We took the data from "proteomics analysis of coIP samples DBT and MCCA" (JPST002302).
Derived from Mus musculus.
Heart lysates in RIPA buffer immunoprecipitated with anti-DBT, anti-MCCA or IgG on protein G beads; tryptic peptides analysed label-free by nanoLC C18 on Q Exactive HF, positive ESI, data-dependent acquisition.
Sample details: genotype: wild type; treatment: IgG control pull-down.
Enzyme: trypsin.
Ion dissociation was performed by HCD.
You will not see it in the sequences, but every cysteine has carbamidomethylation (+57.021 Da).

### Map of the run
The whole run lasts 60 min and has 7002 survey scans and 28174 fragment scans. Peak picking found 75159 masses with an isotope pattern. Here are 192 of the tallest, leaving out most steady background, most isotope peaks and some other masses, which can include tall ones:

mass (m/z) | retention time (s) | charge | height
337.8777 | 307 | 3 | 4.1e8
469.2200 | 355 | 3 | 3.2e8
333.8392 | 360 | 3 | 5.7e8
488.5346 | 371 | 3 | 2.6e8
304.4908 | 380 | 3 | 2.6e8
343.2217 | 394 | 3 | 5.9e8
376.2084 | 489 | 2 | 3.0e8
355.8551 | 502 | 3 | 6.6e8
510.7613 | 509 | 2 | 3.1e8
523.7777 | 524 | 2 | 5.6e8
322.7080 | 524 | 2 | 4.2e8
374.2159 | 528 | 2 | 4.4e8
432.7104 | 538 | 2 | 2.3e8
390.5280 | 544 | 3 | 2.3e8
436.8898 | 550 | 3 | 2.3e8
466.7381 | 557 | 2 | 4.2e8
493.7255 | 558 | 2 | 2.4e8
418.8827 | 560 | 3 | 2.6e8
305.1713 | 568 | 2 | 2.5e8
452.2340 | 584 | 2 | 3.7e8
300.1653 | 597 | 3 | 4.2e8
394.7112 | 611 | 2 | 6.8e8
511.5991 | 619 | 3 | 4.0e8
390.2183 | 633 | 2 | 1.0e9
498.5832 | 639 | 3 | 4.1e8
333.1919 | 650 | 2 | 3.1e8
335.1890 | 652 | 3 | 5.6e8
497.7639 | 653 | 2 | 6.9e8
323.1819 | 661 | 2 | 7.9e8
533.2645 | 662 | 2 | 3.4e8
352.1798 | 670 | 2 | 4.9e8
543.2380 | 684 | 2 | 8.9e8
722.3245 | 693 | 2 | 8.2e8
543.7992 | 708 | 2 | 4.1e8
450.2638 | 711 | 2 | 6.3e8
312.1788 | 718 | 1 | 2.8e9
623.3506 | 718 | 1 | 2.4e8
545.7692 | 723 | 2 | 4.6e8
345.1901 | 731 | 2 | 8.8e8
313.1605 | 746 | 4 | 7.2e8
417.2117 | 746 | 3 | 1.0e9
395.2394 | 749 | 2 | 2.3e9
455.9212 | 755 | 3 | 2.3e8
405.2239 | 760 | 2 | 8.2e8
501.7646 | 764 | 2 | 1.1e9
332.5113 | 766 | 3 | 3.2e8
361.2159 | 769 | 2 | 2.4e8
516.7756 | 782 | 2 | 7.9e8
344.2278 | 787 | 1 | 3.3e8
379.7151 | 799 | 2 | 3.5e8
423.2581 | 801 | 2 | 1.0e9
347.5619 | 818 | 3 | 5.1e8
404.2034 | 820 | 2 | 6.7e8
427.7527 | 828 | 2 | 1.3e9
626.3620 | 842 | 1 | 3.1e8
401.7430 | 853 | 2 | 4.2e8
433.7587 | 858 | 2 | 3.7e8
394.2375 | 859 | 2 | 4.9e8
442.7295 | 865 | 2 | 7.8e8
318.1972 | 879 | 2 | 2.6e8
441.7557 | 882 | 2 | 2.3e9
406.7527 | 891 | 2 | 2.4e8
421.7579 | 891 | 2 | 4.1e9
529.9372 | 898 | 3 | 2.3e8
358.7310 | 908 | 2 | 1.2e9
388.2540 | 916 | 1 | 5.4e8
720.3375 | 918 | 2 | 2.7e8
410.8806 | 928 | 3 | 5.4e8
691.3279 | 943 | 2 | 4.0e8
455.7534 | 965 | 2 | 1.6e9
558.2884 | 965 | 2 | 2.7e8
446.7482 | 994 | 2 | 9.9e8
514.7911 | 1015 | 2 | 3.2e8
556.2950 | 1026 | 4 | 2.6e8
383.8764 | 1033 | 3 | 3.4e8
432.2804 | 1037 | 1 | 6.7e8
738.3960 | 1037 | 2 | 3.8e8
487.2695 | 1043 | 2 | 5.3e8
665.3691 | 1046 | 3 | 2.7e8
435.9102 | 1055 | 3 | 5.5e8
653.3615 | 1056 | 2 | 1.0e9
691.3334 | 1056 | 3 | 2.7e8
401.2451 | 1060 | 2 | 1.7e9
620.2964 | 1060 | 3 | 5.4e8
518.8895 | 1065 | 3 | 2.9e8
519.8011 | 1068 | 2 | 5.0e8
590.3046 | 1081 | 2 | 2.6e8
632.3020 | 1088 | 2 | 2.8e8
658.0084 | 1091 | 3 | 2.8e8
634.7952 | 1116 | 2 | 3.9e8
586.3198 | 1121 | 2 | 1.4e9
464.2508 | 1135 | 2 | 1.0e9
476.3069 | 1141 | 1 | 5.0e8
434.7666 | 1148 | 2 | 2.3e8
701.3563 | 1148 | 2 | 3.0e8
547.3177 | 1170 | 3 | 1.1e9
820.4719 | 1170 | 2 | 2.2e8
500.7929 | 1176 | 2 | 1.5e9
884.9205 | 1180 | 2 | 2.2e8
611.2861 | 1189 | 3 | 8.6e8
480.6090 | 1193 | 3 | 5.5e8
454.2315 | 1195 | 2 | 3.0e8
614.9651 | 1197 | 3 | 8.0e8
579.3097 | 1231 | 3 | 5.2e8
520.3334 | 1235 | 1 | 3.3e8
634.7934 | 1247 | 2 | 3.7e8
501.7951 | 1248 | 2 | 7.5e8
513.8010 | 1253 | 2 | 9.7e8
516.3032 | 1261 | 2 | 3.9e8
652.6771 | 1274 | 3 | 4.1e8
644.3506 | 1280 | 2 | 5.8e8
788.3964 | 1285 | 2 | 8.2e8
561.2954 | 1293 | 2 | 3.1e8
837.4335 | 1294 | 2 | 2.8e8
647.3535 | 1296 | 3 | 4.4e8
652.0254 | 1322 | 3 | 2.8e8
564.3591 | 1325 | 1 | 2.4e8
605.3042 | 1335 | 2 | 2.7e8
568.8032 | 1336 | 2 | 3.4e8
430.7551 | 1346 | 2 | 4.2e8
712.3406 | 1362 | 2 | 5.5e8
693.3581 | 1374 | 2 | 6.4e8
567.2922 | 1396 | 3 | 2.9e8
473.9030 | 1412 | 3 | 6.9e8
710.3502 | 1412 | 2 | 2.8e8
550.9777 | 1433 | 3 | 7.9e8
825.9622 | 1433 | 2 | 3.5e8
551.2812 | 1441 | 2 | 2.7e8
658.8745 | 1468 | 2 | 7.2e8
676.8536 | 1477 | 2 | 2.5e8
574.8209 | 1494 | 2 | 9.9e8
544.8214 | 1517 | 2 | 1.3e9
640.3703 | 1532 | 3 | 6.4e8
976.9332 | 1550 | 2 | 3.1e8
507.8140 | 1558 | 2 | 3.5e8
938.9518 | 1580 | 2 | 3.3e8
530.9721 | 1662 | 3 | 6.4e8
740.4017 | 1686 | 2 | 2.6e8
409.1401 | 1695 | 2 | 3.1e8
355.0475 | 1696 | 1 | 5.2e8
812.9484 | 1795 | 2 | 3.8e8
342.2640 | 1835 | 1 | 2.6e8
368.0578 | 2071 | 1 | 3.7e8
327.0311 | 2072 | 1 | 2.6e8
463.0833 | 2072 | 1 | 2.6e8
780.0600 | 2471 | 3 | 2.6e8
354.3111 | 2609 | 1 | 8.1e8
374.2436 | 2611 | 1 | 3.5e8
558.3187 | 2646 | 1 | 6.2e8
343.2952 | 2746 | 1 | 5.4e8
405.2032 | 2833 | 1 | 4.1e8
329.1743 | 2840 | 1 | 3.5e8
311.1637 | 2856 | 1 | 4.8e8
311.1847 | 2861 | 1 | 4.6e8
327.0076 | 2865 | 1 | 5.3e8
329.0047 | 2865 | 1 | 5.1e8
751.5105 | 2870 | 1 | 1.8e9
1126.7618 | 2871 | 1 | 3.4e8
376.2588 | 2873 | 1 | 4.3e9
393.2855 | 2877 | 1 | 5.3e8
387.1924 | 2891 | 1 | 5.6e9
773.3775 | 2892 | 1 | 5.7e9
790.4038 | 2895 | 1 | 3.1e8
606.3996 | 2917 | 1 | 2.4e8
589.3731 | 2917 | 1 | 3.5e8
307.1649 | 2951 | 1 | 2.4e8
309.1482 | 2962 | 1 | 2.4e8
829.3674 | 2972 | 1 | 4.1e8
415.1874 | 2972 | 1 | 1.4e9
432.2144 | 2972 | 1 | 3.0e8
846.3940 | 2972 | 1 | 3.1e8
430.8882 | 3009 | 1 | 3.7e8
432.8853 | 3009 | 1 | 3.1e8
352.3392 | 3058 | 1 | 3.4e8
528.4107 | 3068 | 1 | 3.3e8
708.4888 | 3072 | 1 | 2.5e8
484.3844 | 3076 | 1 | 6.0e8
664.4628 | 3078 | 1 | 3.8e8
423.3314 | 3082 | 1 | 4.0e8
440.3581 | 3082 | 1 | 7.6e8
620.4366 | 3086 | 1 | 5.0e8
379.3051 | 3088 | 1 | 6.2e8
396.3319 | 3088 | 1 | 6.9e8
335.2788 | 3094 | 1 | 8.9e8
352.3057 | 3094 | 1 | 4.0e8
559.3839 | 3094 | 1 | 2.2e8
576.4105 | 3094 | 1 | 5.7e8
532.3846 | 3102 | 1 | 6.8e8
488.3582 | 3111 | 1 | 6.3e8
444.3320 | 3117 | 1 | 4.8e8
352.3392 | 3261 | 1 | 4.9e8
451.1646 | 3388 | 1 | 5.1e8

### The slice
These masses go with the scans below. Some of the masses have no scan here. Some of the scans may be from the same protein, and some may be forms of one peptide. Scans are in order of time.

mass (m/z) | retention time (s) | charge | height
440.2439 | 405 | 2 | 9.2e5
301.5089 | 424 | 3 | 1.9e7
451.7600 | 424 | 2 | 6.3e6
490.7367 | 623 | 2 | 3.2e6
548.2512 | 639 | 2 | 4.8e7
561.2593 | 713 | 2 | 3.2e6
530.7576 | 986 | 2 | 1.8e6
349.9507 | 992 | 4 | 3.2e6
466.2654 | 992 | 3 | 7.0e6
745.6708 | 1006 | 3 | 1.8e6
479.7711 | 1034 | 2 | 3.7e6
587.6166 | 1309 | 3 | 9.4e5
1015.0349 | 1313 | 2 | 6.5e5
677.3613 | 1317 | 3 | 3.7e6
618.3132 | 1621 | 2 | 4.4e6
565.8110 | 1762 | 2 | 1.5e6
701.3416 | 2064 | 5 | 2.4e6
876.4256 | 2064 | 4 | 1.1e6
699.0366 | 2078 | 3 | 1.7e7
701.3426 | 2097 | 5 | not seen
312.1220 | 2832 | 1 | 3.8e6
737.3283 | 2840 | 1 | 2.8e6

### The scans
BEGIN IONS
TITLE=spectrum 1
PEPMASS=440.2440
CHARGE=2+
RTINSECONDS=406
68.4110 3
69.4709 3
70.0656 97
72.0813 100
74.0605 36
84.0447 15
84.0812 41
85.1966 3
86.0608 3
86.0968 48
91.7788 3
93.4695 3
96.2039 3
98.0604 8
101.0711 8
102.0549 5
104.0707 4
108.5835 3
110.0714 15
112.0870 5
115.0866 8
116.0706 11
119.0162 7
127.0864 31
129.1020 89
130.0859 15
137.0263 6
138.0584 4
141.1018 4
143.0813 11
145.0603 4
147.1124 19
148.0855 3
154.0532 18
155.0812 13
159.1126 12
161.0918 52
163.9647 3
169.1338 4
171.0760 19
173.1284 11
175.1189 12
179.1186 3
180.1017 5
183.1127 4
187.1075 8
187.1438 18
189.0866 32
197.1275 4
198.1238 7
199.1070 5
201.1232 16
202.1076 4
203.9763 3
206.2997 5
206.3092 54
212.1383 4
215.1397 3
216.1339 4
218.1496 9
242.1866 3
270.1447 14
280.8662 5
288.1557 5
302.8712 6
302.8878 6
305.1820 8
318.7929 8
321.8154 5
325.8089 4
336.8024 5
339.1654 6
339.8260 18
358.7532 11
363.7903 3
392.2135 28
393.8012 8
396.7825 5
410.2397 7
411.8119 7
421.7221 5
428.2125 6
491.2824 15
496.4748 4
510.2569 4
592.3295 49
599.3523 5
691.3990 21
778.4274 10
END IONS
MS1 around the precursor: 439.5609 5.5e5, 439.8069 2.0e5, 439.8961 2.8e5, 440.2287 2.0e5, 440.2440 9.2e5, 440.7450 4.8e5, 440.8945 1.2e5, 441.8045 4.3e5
Proposed sequence: TSLSSVSAK (85%)
Protein: Immunoglobulin superfamily member 2 (Cd101, A0A0B4J1L8)
Marked peaks: 72.0813 [imm V], 74.0605 [a1], 84.0812 [imm K-17], 86.0968 [imm L/I], 129.1020 [y1-18], 130.0859 [y1-17], 147.1124 [y1], 161.0918 [a2], 171.0760 [b2-18], 189.0866 [b2], 201.1232 [y2-17], 218.1496 [y2], 288.1557 [y3-17], 305.1820 [y3], 491.2824 [y5], 691.3990 [y7], 778.4274 [y8]

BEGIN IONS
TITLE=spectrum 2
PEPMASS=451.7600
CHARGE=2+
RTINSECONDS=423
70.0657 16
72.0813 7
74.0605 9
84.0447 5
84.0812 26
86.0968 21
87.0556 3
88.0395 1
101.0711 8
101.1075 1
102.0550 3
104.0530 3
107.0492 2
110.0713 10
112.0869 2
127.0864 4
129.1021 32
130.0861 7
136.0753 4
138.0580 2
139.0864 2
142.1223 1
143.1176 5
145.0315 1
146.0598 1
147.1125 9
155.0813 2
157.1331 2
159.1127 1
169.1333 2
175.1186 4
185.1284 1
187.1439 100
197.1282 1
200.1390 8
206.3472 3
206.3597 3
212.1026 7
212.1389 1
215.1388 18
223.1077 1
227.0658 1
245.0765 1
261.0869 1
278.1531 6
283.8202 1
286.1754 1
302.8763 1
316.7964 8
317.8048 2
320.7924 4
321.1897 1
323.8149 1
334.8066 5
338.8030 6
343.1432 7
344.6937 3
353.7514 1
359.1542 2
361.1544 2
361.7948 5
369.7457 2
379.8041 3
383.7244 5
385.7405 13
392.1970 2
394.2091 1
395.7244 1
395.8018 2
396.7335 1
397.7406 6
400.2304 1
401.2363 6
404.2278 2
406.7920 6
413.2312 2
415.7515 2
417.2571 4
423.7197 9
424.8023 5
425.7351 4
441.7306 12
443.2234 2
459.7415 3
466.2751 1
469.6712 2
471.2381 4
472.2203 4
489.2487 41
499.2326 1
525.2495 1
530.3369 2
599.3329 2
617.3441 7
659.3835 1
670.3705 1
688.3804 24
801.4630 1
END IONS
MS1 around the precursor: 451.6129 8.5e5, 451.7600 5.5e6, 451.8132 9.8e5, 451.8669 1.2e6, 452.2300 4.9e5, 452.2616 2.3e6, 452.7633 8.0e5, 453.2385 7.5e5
Proposed sequence: TLAKPNMK (99%)
Protein: Trifunctional enzyme subunit beta, mitochondrial (Hadhb, Q99JY0)
Marked peaks: 70.0657 [imm P], 74.0605 [a1], 84.0812 [imm K-17], 86.0968 [imm L/I], 87.0556 [imm N], 101.1075 [imm K], 104.0530 [imm M], 129.1021 [y1-18], 130.0861 [y1-17], 147.1125 [y1], 157.1331 [int. LA-28], 185.1284 [int. LA], 187.1439 [a2], 197.1282 [b2-18], 200.1390 [int. AK], 212.1026 [int. PN], 215.1388 [b2], 278.1531 [y2], 286.1754 [b3], 343.1432 [int. PNM], 344.6937 [y6^2], 392.1970 [y3], 401.2363 [y7^2], 471.2381 [y4-18], 472.2203 [y4-17], 489.2487 [y4], 617.3441 [y5], 688.3804 [y6], 801.4630 [y7]

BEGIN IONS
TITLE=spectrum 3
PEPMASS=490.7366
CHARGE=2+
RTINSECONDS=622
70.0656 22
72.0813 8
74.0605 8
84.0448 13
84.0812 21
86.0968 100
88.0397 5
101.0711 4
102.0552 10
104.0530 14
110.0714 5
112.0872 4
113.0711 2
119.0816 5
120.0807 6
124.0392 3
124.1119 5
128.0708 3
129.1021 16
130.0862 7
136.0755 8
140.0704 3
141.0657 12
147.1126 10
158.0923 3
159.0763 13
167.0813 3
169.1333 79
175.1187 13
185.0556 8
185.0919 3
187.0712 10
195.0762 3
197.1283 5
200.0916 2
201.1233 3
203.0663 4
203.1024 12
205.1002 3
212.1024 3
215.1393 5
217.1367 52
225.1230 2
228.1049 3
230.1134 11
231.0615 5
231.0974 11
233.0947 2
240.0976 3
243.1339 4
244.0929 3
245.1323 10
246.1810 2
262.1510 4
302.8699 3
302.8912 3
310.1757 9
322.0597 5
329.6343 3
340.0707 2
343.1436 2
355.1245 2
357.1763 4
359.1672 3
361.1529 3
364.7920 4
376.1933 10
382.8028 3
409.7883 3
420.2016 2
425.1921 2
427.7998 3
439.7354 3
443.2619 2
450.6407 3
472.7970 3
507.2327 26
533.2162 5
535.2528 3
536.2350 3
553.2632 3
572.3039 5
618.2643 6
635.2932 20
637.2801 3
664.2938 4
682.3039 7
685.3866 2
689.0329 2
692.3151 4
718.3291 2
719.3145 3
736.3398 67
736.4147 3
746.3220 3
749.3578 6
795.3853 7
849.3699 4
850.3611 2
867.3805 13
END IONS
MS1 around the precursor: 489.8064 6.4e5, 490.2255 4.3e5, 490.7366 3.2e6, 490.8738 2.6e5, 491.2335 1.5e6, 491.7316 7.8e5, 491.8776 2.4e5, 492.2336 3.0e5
Proposed sequence: LMTQMNSR (99%)
Protein: Hydroxysteroid dehydrogenase-like protein 2 (Hsdl2, Q2TPA8)
Marked peaks: 74.0605 [imm T], 84.0448 [imm Q-17], 86.0968 [imm L/I], 101.0711 [imm Q], 104.0530 [imm M], 112.0872 [imm R-17], 158.0923 [y1-17], 175.1187 [y1], 205.1002 [int. MT-28], 212.1024 [int. TQ-18], 217.1367 [a2], 230.1134 [int. TQ], 233.0947 [int. MT], 245.1323 [b2], 262.1510 [y2], 343.1436 [int. MTQ-18], 359.1672 [y3-17], 361.1529 [int. MTQ], 376.1933 [y3], 425.1921 [y7-18^2], 507.2327 [y4], 618.2643 [y5-17], 635.2932 [y5], 718.3291 [y6-18], 719.3145 [b6], 736.3398 [y6], 849.3699 [y7-18], 850.3611 [y7-17], 867.3805 [y7]

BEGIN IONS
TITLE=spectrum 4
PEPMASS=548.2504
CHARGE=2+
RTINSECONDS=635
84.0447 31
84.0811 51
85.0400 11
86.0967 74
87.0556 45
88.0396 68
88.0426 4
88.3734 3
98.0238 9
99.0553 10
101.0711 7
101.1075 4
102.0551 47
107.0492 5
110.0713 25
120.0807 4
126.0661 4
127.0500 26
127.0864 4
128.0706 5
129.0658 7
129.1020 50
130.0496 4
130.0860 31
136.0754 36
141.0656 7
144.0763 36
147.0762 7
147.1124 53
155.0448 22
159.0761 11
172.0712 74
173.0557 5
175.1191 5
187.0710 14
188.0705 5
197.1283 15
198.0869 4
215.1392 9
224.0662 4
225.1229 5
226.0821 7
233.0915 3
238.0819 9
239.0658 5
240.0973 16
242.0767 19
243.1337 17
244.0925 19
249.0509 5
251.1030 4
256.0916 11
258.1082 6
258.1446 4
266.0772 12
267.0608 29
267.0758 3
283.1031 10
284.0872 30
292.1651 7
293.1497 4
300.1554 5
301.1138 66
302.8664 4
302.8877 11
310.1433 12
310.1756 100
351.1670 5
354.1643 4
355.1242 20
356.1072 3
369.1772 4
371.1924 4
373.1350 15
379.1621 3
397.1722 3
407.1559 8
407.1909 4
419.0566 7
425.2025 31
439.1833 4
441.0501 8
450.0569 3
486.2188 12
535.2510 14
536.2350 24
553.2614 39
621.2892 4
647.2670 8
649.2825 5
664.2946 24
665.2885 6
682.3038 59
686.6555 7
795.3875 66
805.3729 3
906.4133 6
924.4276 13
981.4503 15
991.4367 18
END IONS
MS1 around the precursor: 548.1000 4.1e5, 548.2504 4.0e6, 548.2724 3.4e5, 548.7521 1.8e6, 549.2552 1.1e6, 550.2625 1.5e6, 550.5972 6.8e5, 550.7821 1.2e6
Proposed sequence: NGELEQDYK (99%)
Protein: Ig gamma-3 chain C region (P03987)
Marked peaks: 84.0447 [imm E-18], 84.0811 [imm K-17], 86.0967 [imm L/I], 87.0556 [a1], 88.0396 [imm D], 101.0711 [imm Q], 101.1075 [imm K], 102.0551 [imm E], 129.1020 [y1-18], 130.0860 [y1-17], 136.0754 [imm Y], 144.0763 [a2], 147.1124 [y1], 155.0448 [b2-17], 159.0761 [int. GE-28], 172.0712 [b2], 187.0710 [int. GE], 215.1392 [int. EL-28], 225.1229 [int. EL-18], 240.0973 [int. EQ-18], 243.1337 [int. EL], 244.0925 [int. QD], 258.1082 [int. EQ], 283.1031 [b3-18], 284.0872 [b3-17], 292.1651 [y2-18], 293.1497 [y2-17], 300.1554 [int. GEL], 301.1138 [b3], 310.1756 [y2], 355.1242 [int. EQD-18], 371.1924 [int. LEQ], 373.1350 [int. EQD], 397.1722 [b4-17], 407.1559 [int. QDY], 407.1909 [y3-18], 425.2025 [y3], 486.2188 [int. LEQD], 535.2510 [y4-18], 536.2350 [y4-17], 553.2614 [y4], 664.2946 [y5-18], 682.3038 [y5], 795.3875 [y6], 906.4133 [y7-18], 924.4276 [y7], 981.4503 [y8]

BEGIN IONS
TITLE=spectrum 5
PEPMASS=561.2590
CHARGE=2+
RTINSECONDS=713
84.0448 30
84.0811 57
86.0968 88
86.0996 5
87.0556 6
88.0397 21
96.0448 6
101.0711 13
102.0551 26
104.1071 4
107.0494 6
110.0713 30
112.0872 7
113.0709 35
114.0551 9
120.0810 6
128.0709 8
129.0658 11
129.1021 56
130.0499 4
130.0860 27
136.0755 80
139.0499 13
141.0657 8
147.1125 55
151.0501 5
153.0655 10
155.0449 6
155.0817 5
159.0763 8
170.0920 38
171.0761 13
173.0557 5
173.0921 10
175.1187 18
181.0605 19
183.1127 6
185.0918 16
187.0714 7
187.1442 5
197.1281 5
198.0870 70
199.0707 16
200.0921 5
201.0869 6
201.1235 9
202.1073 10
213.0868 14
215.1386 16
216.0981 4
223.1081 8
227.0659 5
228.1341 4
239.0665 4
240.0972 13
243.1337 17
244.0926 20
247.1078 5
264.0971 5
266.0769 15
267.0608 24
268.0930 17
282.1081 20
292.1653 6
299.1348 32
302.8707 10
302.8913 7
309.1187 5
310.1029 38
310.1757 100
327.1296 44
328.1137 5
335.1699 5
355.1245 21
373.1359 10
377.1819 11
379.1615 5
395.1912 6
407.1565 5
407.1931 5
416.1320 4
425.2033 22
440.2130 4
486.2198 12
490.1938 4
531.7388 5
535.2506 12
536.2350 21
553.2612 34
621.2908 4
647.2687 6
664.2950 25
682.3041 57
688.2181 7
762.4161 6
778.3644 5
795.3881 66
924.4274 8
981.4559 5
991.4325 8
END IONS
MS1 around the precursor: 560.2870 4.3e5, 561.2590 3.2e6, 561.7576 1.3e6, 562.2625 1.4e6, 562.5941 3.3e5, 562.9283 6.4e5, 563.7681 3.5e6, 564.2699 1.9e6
Against scan 4, this peptide measures about 26.02 Da heavier. Shared peaks include that scan's y1, y2, y3, y4, y5, y6, y7 and y8. Moved by the same mass: scan 4's b2 to 198.0870, b3 to 327.1296.
Proposed sequence: (+26)-NGELEQDYK (85%)
Protein: Ig gamma-3 chain C region (P03987)
Marked peaks: 84.0448 [imm E-18], 84.0811 [imm K-17], 86.0968 [imm L/I], 87.0556 [imm N], 88.0397 [imm D], 101.0711 [imm Q], 102.0551 [imm E], 113.0709 [a1], 129.1021 [y1-18], 130.0860 [y1-17], 136.0755 [imm Y], 141.0657 [b1], 147.1125 [y1], 159.0763 [int. GE-28], 170.0920 [a2], 181.0605 [b2-17], 187.0714 [int. GE], 198.0870 [b2], 215.1386 [int. EL-28], 216.0981 [int. QD-28], 243.1337 [int. EL], 244.0926 [int. QD], 292.1653 [y2-18], 299.1348 [a3], 309.1187 [b3-18], 310.1029 [b3-17], 310.1757 [y2], 327.1296 [b3], 355.1245 [int. EQD-18], 373.1359 [int. EQD], 407.1565 [int. QDY], 407.1931 [y3-18], 425.2033 [y3], 440.2130 [b4], 486.2198 [int. LEQD], 535.2506 [y4-18], 536.2350 [y4-17], 553.2612 [y4], 664.2950 [y5-18], 682.3041 [y5], 778.3644 [y6-17], 795.3881 [y6], 924.4274 [y7], 981.4559 [y8]

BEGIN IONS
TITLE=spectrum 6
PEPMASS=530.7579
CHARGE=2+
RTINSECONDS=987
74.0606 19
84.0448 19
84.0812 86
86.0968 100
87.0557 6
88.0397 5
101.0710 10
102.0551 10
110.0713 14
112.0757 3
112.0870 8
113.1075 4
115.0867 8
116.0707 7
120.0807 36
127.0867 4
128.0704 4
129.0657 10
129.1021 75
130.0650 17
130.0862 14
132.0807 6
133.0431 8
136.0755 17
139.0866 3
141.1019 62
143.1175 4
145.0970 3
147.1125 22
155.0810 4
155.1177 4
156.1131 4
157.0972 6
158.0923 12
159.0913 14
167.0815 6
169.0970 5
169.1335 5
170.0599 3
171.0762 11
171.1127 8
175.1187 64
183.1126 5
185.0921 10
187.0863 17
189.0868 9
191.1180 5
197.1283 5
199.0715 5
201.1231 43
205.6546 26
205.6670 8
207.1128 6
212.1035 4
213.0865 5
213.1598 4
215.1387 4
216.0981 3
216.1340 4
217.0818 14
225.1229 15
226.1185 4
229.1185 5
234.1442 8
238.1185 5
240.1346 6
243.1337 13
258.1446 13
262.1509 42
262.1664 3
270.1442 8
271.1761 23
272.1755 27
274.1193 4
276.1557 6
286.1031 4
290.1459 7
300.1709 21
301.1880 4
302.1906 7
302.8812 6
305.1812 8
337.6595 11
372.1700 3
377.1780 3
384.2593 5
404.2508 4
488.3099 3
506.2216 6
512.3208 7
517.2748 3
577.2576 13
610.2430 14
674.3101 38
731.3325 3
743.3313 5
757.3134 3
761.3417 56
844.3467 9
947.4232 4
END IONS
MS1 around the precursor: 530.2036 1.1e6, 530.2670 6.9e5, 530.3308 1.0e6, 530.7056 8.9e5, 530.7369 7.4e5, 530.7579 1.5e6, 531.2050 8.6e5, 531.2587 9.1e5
Proposed sequence: LWSPAEDSR (99%)
Protein: ADAMTS-like 5 (Adamtsl5, D3Z689)
Marked peaks: 84.0448 [imm E-18], 86.0968 [imm L/I], 88.0397 [imm D], 102.0551 [imm E], 112.0870 [imm R-17], 158.0923 [y1-17], 159.0913 [imm W], 175.1187 [y1], 262.1509 [y2], 272.1755 [a2], 300.1709 [b2], 337.6595 [y6^2], 372.1700 [y7-18^2], 377.1780 [y3], 506.2216 [y4], 577.2576 [y5], 674.3101 [y6], 743.3313 [y7-18], 761.3417 [y7], 947.4232 [y8]

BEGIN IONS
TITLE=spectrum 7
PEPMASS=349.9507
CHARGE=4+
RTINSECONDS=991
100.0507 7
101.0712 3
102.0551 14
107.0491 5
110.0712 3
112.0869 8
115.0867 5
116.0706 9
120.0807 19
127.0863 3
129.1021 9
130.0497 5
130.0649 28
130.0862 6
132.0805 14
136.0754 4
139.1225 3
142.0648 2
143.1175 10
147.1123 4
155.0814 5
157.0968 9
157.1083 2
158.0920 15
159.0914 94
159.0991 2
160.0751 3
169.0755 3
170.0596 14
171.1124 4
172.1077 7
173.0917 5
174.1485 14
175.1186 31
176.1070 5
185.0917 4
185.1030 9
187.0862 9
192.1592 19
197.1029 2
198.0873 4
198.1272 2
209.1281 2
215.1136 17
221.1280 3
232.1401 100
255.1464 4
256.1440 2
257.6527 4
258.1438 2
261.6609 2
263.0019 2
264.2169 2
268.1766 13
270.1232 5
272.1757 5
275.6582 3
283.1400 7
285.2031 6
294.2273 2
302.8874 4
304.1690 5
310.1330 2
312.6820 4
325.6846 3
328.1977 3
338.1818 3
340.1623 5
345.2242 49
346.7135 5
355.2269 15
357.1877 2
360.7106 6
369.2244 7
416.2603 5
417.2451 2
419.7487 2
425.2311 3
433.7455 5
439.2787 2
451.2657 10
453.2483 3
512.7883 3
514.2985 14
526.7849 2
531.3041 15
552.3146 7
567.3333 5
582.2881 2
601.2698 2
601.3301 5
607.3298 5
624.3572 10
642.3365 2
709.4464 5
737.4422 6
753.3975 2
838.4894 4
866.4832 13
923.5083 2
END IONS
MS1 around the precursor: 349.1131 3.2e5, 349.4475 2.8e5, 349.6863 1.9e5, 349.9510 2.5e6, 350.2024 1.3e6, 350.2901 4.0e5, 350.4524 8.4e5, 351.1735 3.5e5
Proposed sequence: KRPGQGLEWIGR (99%)
Protein: Immunoglobulin heavy variable V1-11 (Ighv1-11, A0A0A6YWI9)
Marked peaks: 101.0712 [imm Q], 102.0551 [imm E], 112.0869 [imm R-17], 127.0863 [int. PG-28], 143.1175 [int. GL-28], 155.0814 [int. PG], 157.1083 [y1-18], 158.0920 [y1-17], 159.0914 [imm W], 171.1124 [int. GL], 175.1186 [y1], 215.1136 [y2-17], 232.1401 [y2], 268.1766 [b2-17], 275.6582 [b5-17^2], 283.1400 [int. PGQ], 285.2031 [b2], 304.1690 [b6-17^2], 312.6820 [b6^2], 328.1977 [y3-17], 340.1623 [int. PGQG], 345.2242 [y3], 360.7106 [b7-17^2], 369.2244 [b7^2], 425.2311 [b8-17^2], 433.7455 [b8^2], 439.2787 [b4], 453.2483 [int. PGQGL], 526.7849 [b9^2], 531.3041 [y4], 567.3333 [b5], 582.2881 [int. PGQGLE], 607.3298 [b6-17], 624.3572 [b6], 642.3365 [y5-18], 709.4464 [a7], 737.4422 [b7], 838.4894 [a8], 866.4832 [b8]

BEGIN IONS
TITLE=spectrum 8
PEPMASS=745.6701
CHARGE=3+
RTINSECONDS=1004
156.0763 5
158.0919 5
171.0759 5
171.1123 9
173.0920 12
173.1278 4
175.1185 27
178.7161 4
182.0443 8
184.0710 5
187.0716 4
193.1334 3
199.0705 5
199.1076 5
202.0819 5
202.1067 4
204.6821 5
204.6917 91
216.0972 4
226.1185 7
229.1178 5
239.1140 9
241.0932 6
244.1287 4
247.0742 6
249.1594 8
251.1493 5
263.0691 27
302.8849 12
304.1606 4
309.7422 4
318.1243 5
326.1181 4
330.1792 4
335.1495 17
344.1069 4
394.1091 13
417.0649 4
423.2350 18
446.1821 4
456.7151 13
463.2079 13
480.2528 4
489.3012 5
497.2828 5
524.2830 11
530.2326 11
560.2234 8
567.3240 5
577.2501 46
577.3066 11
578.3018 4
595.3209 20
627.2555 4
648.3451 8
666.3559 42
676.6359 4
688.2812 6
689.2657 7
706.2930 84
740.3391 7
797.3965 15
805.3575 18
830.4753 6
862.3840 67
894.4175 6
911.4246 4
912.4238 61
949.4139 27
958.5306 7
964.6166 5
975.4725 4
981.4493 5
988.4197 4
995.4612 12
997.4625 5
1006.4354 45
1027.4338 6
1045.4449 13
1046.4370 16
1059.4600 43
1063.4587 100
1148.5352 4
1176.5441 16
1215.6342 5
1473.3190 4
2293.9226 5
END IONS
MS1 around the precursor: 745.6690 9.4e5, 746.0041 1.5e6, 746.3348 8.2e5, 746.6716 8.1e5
Proposed sequence: TAIHTAAMDM(ox)LGGSGVENQCR (99%)
Protein: Hydroxysteroid dehydrogenase-like protein 2 (Hsdl2, Q2TPA8)
Marked peaks: 158.0919 [y1-17], 171.1123 [int. LG], 173.0920 [b2], 175.1185 [y1], 184.0710 [int. GGS-18], 202.0819 [int. GGS], 226.1185 [int. TAA-18], 229.1178 [int. VE], 239.1140 [int. HT], 244.1287 [int. TAA], 247.0742 [int. MD], 251.1493 [int. IH], 263.0691 [int. DM(ox)], 318.1243 [y2-17], 335.1495 [y2], 394.1091 [int. MDM(ox)], 423.2350 [b4], 446.1821 [y3-17], 456.7151 [b9^2], 463.2079 [y3], 524.2830 [b5], 530.2326 [b10^2], 560.2234 [y4-17], 567.3240 [a6], 577.2501 [y4], 577.3066 [b6-18], 595.3209 [b6], 648.3451 [b7-18], 666.3559 [b7], 688.2812 [y5-18], 689.2657 [y5-17], 706.2930 [y5], 797.3965 [b8], 805.3575 [y6], 862.3840 [y7], 894.4175 [b9-18], 912.4238 [b9], 949.4139 [y8], 988.4197 [y9-18], 995.4612 [b10-64], 1006.4354 [y9], 1045.4449 [y10-18], 1046.4370 [y10-17], 1059.4600 [b10], 1063.4587 [y10], 1176.5441 [y11]

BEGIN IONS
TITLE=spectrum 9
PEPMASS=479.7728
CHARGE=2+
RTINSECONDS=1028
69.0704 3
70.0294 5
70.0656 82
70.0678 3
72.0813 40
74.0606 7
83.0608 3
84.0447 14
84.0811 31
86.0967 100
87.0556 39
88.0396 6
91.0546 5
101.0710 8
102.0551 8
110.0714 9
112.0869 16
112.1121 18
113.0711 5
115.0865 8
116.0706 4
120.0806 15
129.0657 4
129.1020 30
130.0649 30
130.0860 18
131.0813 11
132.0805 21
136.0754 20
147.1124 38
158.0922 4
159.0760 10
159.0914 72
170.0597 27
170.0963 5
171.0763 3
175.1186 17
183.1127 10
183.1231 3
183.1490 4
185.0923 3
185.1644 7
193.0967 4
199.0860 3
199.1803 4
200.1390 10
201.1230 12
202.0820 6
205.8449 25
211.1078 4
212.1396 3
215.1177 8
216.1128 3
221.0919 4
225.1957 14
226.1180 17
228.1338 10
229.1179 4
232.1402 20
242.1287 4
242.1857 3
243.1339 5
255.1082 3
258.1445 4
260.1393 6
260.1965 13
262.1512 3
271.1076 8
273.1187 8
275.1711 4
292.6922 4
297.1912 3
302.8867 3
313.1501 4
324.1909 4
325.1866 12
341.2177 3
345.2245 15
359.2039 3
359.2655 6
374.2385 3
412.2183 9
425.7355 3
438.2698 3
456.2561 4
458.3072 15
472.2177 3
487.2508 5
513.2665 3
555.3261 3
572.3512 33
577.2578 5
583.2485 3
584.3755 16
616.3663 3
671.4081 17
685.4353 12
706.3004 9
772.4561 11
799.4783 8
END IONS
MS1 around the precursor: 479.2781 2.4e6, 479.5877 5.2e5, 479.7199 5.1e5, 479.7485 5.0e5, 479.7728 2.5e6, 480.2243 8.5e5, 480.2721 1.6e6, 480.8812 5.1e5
Proposed sequence: WTSPQVIK (99%)
Protein: Delta-1-pyrroline-5-carboxylate dehydrogenase, mitochondrial (Aldh4a1, Q8CHT0)
Marked peaks: 70.0656 [imm P], 72.0813 [imm V], 74.0606 [imm T], 84.0447 [imm Q-17], 84.0811 [imm K-17], 86.0967 [imm L/I], 101.0710 [imm Q], 129.1020 [y1-18], 130.0860 [y1-17], 147.1124 [y1], 159.0914 [imm W], 242.1857 [y2-18], 260.1393 [a2], 260.1965 [y2], 292.6922 [y5^2], 313.1501 [int. SPQ], 325.1866 [int. PQV], 341.2177 [int. QVI], 359.2655 [y3], 412.2183 [int. SPQV], 438.2698 [int. PQVI], 472.2177 [b4], 583.2485 [b5-17], 584.3755 [y5], 671.4081 [y6], 772.4561 [y7]

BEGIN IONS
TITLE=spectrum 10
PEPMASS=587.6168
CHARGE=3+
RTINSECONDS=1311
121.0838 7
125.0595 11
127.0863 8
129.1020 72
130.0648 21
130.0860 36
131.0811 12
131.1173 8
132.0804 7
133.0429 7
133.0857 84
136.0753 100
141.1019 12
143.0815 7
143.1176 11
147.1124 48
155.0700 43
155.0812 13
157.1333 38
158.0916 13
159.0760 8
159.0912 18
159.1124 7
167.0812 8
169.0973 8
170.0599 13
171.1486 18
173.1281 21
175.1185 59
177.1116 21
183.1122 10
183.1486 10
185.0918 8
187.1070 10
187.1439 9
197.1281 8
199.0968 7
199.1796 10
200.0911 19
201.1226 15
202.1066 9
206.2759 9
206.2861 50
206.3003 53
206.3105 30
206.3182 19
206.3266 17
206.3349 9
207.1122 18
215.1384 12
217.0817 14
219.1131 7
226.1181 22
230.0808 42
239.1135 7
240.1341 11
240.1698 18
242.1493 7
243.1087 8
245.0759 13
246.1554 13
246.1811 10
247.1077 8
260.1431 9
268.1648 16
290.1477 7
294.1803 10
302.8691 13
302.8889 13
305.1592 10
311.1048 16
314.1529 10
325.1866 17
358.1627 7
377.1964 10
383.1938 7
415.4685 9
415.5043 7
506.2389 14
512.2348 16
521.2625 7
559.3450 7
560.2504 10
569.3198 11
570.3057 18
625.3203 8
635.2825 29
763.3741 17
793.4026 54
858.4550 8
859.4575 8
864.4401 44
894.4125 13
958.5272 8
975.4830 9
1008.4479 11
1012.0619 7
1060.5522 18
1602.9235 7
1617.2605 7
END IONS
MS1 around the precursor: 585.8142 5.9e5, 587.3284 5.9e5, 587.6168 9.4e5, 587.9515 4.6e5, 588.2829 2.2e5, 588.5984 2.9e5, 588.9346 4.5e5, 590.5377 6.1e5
Proposed sequence: (+26)-LQDEIQNMKEEMAR (40%)
Protein: Vimentin (Vim, P20152), if the peptide is right
Marked peaks: 158.0916 [y1-17], 175.1185 [y1], 240.1698 [a2], 246.1554 [y2], 268.1648 [b2], 377.1964 [y3], 383.1938 [b3], 506.2389 [y4], 512.2348 [b4], 560.2504 [y9-17^2], 625.3203 [b5], 635.2825 [y5], 763.3741 [y6], 894.4125 [y7], 1008.4479 [y8]

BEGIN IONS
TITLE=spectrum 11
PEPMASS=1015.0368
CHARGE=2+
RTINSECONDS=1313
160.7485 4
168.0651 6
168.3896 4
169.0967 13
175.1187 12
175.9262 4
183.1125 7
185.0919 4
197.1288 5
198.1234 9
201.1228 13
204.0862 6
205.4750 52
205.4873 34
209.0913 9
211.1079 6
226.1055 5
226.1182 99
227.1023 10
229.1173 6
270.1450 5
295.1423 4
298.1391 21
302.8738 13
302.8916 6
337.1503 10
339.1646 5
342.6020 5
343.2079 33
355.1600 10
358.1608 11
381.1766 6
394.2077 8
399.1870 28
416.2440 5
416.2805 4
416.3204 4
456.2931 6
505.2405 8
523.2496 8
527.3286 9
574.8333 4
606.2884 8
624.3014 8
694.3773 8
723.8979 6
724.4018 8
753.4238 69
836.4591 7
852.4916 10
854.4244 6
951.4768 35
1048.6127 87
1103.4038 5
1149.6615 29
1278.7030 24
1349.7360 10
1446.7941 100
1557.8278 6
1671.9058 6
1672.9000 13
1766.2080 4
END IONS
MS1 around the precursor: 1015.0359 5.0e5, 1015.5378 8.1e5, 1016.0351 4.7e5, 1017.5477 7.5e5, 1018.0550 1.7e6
Proposed sequence: EVEPQPAETPVVPEAIPAR (99%)
Protein: ADAMTS-like 5 (Adamtsl5, D3Z689)
Marked peaks: 169.0967 [int. PA], 175.1187 [y1], 197.1288 [int. PV], 198.1234 [int. PQ-28], 201.1228 [a2], 209.0913 [int. EP-18], 211.1079 [b2-18], 226.1182 [int. PQ], 227.1023 [int. EP], 229.1173 [b2], 298.1391 [int. PAE], 337.1503 [int. EPQ-18], 343.2079 [y3], 355.1600 [int. EPQ], 358.1608 [b3], 394.2077 [int. PQPA], 399.1870 [int. PAET], 456.2931 [y4], 523.2496 [int. PQPAE], 527.3286 [y5], 624.3014 [int. PQPAET], 723.8979 [y14^2], 724.4018 [y14^2 isotope], 753.4238 [y7], 836.4591 [y16^2], 852.4916 [y8], 1048.6127 [y10], 1149.6615 [y11], 1278.7030 [y12], 1349.7360 [y13], 1446.7941 [y14], 1557.8278 [y15-17], 1671.9058 [y16]

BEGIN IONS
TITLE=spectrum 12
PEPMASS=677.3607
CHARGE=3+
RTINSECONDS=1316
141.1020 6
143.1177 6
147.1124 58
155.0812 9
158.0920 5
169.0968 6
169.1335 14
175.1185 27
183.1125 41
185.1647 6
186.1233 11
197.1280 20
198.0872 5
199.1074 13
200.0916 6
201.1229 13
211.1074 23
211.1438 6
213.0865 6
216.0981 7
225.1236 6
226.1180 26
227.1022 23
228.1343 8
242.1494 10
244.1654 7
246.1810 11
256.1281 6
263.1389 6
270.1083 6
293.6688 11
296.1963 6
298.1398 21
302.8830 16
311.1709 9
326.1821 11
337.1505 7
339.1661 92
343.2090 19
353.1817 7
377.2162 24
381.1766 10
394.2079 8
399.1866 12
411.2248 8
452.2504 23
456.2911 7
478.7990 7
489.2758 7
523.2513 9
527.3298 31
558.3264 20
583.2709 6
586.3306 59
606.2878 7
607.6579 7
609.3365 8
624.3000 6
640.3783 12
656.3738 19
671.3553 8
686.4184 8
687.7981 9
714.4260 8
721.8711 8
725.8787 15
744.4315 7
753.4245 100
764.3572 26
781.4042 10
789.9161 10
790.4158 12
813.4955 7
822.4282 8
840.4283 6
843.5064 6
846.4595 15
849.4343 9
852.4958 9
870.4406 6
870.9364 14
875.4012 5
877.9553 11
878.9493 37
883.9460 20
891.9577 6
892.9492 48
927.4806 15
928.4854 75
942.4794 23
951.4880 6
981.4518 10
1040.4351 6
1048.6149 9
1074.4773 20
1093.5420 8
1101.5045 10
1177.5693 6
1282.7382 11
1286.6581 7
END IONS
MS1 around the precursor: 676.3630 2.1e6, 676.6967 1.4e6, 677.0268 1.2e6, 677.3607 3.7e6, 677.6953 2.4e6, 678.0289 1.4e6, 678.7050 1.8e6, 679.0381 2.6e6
Proposed sequence: EVEPQPAETPVVPEAIPAR selected as M+1 (99%)
Protein: ADAMTS-like 5 (Adamtsl5, D3Z689)
Marked peaks: 158.0920 [y1-17], 175.1185 [y1], 201.1229 [a2], 211.1074 [b2-18], 296.1963 [int. PVV], 298.1398 [int. PAE], 326.1821 [y3-17], 343.2090 [y3], 377.2162 [y7^2], 394.2079 [int. PQPA], 399.1866 [int. PAET], 411.2248 [int. PEAI], 456.2911 [y4], 523.2513 [int. PQPAE], 527.3298 [y5], 583.2709 [b5], 624.3000 [int. PQPAET], 656.3738 [y6], 671.3553 [precursor-17^3], 753.4245 [y7], 852.4958 [y8], 981.4518 [b9], 1048.6149 [y10], 1177.5693 [b11]

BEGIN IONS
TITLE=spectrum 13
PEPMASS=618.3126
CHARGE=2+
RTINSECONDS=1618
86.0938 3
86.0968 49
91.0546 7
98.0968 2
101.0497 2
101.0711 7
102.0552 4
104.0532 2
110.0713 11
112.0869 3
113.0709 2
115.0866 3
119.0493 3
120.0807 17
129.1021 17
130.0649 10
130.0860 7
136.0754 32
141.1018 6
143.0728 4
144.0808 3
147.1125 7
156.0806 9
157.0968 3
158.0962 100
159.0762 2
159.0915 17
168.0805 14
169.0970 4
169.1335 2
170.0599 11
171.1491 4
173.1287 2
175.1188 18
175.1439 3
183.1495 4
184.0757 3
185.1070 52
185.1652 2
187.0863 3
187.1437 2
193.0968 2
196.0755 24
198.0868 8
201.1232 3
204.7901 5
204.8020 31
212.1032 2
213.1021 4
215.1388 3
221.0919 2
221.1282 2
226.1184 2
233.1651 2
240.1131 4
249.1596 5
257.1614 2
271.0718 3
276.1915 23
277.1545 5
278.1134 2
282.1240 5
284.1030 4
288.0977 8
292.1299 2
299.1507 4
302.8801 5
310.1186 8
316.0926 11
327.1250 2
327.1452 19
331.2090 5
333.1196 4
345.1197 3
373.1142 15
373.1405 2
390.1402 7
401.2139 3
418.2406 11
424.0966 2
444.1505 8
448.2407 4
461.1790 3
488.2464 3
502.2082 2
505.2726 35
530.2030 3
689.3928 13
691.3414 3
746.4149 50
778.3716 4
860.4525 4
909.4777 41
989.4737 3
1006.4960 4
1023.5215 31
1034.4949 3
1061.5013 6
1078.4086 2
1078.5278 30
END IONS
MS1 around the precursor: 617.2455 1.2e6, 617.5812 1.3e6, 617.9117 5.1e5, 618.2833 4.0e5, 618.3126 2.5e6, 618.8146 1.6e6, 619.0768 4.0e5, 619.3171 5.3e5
Proposed sequence: (+26)-WNYGALSSGVR (80%)
Protein: Ig gamma-3 chain C region (P03987), if the peptide is right
Marked peaks: 86.0968 [imm L/I], 112.0869 [imm R-17], 129.1021 [int. GV-28], 136.0754 [imm Y], 157.0968 [int. GV], 159.0915 [imm W], 173.1287 [int. LS-28], 175.1188 [y1], 185.1070 [a1], 193.0968 [int. YG-28], 201.1232 [int. LS], 213.1021 [b1], 221.0919 [int. YG], 257.1614 [y2-17], 278.1134 [int. NY], 292.1299 [int. YGA], 299.1507 [a2], 310.1186 [b2-17], 327.1452 [b2], 331.2090 [y3], 401.2139 [y4-17], 418.2406 [y4], 488.2464 [y5-17], 505.2726 [y5], 530.2030 [b4-17], 689.3928 [y7], 746.4149 [y8], 909.4777 [y9], 1006.4960 [y10-17], 1023.5215 [y10], 1061.5013 [b10]

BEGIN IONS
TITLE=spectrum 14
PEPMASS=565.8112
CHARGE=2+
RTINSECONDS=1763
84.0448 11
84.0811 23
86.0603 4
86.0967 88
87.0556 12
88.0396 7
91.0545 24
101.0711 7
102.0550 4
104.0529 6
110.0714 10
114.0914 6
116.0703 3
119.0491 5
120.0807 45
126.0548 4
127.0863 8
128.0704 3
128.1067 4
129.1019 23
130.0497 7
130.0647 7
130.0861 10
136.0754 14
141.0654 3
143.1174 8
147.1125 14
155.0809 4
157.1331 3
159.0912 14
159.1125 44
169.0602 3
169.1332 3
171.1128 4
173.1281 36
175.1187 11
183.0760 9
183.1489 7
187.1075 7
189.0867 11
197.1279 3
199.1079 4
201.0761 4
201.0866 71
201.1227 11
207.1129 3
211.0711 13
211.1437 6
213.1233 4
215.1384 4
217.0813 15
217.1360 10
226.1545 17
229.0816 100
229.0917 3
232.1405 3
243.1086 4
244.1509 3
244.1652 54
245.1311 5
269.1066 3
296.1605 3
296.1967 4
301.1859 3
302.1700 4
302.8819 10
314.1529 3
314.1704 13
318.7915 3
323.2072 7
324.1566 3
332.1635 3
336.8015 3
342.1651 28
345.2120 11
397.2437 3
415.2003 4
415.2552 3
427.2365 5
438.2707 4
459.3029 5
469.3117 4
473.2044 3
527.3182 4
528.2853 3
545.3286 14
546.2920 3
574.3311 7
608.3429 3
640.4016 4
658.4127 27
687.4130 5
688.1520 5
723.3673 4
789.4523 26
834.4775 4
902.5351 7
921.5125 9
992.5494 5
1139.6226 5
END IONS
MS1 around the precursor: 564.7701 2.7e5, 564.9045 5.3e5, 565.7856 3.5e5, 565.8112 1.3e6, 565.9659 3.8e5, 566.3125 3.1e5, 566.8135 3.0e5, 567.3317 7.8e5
Proposed sequence: (ac)-DALMISLTPK (70%)
Protein: Ig gamma-3 chain C region (P03987), if the peptide is right
Marked peaks: 84.0811 [imm K-17], 86.0967 [imm L/I], 88.0396 [imm D], 104.0529 [imm M], 129.1019 [y1-18], 130.0497 [a1], 130.0861 [y1-17], 147.1125 [y1], 171.1128 [int. TP-28], 173.1281 [int. IS-28], 197.1279 [int. LT-18], 199.1079 [int. TP], 201.0866 [a2], 201.1227 [int. IS], 211.0711 [b2-18], 215.1384 [int. LT], 217.1360 [int. LM-28], 226.1545 [y2-18], 229.0816 [b2], 244.1652 [y2], 245.1311 [int. LM], 302.1700 [int. SLT], 314.1529 [int. MIS-18], 314.1704 [a3], 324.1566 [b3-18], 332.1635 [int. MIS], 342.1651 [b3], 345.2120 [y3], 415.2552 [int. ISLT], 473.2044 [b4], 527.3182 [y5-18], 545.3286 [y5], 640.4016 [y6-18], 658.4127 [y6], 789.4523 [y7], 902.5351 [y8]

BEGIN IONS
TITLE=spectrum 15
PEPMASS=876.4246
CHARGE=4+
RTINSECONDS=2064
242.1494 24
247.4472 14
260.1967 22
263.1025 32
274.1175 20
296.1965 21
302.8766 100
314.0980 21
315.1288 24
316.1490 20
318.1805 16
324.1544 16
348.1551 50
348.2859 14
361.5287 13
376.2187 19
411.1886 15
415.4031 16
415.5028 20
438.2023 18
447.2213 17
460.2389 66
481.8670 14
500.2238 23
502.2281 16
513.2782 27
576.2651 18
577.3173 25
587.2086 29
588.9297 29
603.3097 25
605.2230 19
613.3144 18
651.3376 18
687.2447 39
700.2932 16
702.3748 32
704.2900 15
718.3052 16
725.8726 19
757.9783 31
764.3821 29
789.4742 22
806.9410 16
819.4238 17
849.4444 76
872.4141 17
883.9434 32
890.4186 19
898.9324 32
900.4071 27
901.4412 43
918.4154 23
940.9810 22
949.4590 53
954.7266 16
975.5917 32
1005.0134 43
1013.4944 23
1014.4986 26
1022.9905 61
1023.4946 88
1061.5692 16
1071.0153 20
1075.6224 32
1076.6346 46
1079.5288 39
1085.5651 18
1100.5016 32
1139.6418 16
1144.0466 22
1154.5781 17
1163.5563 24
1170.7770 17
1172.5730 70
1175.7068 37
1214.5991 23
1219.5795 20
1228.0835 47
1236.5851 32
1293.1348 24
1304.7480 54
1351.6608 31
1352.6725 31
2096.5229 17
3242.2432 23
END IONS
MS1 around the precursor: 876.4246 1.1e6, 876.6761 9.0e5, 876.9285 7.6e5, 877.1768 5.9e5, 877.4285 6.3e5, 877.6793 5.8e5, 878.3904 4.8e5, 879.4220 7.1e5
Proposed sequence: LTVDTDSWLQGEIFTCSVVHEALHNHHTQK (99%)
Protein: Ig gamma-3 chain C region (P03987)
Marked peaks: 296.1965 [b3-18], 315.1288 [int. QGE], 316.1490 [int. TVD], 376.2187 [y3], 447.2213 [int. GEIF], 502.2281 [int. DSWL], 513.2782 [y4], 725.8726 [y12^2], 764.3821 [y6], 890.4186 [y15-17^2], 898.9324 [y15^2], 900.4071 [b8-18], 901.4412 [y7], 918.4154 [b8], 949.4590 [y16^2], 1013.4944 [b9-18], 1014.4986 [y17-17^2], 1022.9905 [y17^2], 1023.4946 [y17^2 isotope], 1071.0153 [y18-17^2], 1079.5288 [y18^2], 1085.5651 [y9], 1144.0466 [y19^2], 1163.5563 [y20-18^2], 1172.5730 [y20^2], 1214.5991 [y10], 1228.0835 [y21-17^2], 1236.5851 [y21^2], 1293.1348 [y22^2], 1351.6608 [y11], 1352.6725 [y11 isotope]

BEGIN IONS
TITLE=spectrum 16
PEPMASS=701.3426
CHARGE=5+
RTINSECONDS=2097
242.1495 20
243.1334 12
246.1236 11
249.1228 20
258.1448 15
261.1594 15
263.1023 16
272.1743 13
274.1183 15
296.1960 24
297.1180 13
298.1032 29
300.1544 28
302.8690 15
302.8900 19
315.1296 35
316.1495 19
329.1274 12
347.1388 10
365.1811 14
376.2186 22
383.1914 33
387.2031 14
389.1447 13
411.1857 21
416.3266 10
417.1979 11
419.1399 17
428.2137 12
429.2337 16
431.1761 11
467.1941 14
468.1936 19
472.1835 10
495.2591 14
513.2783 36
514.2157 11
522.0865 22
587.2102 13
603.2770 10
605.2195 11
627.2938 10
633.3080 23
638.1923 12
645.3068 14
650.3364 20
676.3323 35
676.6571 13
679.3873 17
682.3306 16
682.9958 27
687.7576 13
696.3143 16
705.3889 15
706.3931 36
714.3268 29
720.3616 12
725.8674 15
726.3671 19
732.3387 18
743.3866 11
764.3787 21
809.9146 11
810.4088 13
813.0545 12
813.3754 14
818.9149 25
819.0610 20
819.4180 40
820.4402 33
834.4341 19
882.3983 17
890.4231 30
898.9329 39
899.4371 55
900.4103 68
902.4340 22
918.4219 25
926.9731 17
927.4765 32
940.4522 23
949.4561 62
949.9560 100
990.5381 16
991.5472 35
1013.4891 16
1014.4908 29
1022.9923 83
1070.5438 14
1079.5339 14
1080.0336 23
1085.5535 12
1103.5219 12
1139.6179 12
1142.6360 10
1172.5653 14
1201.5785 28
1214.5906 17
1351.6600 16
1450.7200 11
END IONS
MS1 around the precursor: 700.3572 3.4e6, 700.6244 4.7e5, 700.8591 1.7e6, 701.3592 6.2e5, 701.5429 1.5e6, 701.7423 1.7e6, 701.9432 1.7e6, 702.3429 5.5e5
The same neutral mass as scan 15, at another charge. Shared peaks include that scan's y10, y11, y12^2, y15^2, y16^2, y17^2, y18^2 and y20^2.
Proposed sequence: LTVDTDSWLQGEIFTCSVVHEALHNHHTQK (99%)
Protein: Ig gamma-3 chain C region (P03987)
Marked peaks: 258.1448 [y2-17], 296.1960 [b3-18], 297.1180 [int. QGE-18], 300.1544 [int. GEI], 315.1296 [int. QGE], 316.1495 [int. TVD], 329.1274 [int. CSV-18], 347.1388 [int. CSV], 376.2186 [y3], 387.2031 [int. SWL], 389.1447 [int. DSW], 417.1979 [int. TVDT], 419.1399 [int. DTDS], 428.2137 [int. LQGE], 429.2337 [b4], 431.1761 [int. VDTD], 513.2783 [y4], 627.2938 [b6-18], 633.3080 [y16^3], 645.3068 [b6], 650.3364 [y5], 676.3323 [y11^2], 682.3306 [y17^3], 714.3268 [b7-18], 725.8674 [y12^2], 726.3671 [y12^2 isotope], 732.3387 [b7], 764.3787 [y6], 809.9146 [y14-18^2], 810.4088 [y14-17^2], 818.9149 [y14^2], 819.4180 [y14^2 isotope], 890.4231 [y15-17^2], 898.9329 [y15^2], 899.4371 [y15^2 isotope], 900.4103 [b8-18], 918.4219 [b8], 940.4522 [y16-18^2], 949.4561 [y16^2], 949.9560 [y16^2 isotope], 1013.4891 [b9-18], 1022.9923 [y17^2], 1079.5339 [y18^2], 1080.0336 [y18^2 isotope], 1085.5535 [y9], 1172.5653 [y20^2], 1214.5906 [y10], 1351.6600 [y11], 1450.7200 [y12]

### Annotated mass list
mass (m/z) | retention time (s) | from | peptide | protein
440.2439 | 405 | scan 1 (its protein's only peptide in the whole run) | TSLSSVSAK | Cd101 (rests on one peptide)
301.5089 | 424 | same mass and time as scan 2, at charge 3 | TLAKPNMK | Hadhb
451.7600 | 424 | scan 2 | TLAKPNMK | Hadhb
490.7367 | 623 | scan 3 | LMTQMNSR | Hsdl2
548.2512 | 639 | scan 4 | NGELEQDYK | Ig gamma-3 chain C region (P03987)
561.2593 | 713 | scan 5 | (+26)-NGELEQDYK | Ig gamma-3 chain C region (P03987)
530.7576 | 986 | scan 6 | LWSPAEDSR | Adamtsl5
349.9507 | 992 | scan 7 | KRPGQGLEWIGR | Ighv1-11
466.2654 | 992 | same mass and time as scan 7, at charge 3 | KRPGQGLEWIGR | Ighv1-11
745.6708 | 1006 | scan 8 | TAIHTAAMDM(ox)LGGSGVENQCR | Hsdl2
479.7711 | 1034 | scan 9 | WTSPQVIK | Aldh4a1
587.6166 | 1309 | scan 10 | (+26)-LQDEIQNMKEEMAR (only a guess) | Vim, if the peptide is right
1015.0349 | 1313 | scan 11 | EVEPQPAETPVVPEAIPAR | Adamtsl5
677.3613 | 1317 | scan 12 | EVEPQPAETPVVPEAIPAR selected as M+1 | Adamtsl5
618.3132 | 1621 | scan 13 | (+26)-WNYGALSSGVR (uncertain) | Ig gamma-3 chain C region (P03987), if the peptide is right
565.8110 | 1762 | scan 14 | (ac)-DALMISLTPK (uncertain) | Ig gamma-3 chain C region (P03987), if the peptide is right
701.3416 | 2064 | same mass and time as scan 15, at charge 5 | LTVDTDSWLQGEIFTCSVVHEALHNHHTQK | Ig gamma-3 chain C region (P03987)
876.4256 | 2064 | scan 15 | LTVDTDSWLQGEIFTCSVVHEALHNHHTQK | Ig gamma-3 chain C region (P03987)
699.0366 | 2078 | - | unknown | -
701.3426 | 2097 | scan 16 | LTVDTDSWLQGEIFTCSVVHEALHNHHTQK | Ig gamma-3 chain C region (P03987)
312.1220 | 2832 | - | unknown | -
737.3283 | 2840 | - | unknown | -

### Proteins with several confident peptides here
- Scans 3 and 8: 2 peptides of Hydroxysteroid dehydrogenase-like protein 2 (Hsdl2, Q2TPA8). These scans cover residues 199-219 and 482-489 of its 490 residues.
- Scans 4, 5, 15 and 16: 2 peptides of Ig gamma-3 chain C region (P03987). These scans cover residues 266-274 and 292-321 of its 398 residues. Scans 13 and 14 may belong here too.
- Scans 6, 11 and 12: 2 peptides of ADAMTS-like 5 (Adamtsl5, D3Z689). These scans cover residues 337-355 and 467-475 of its 485 residues.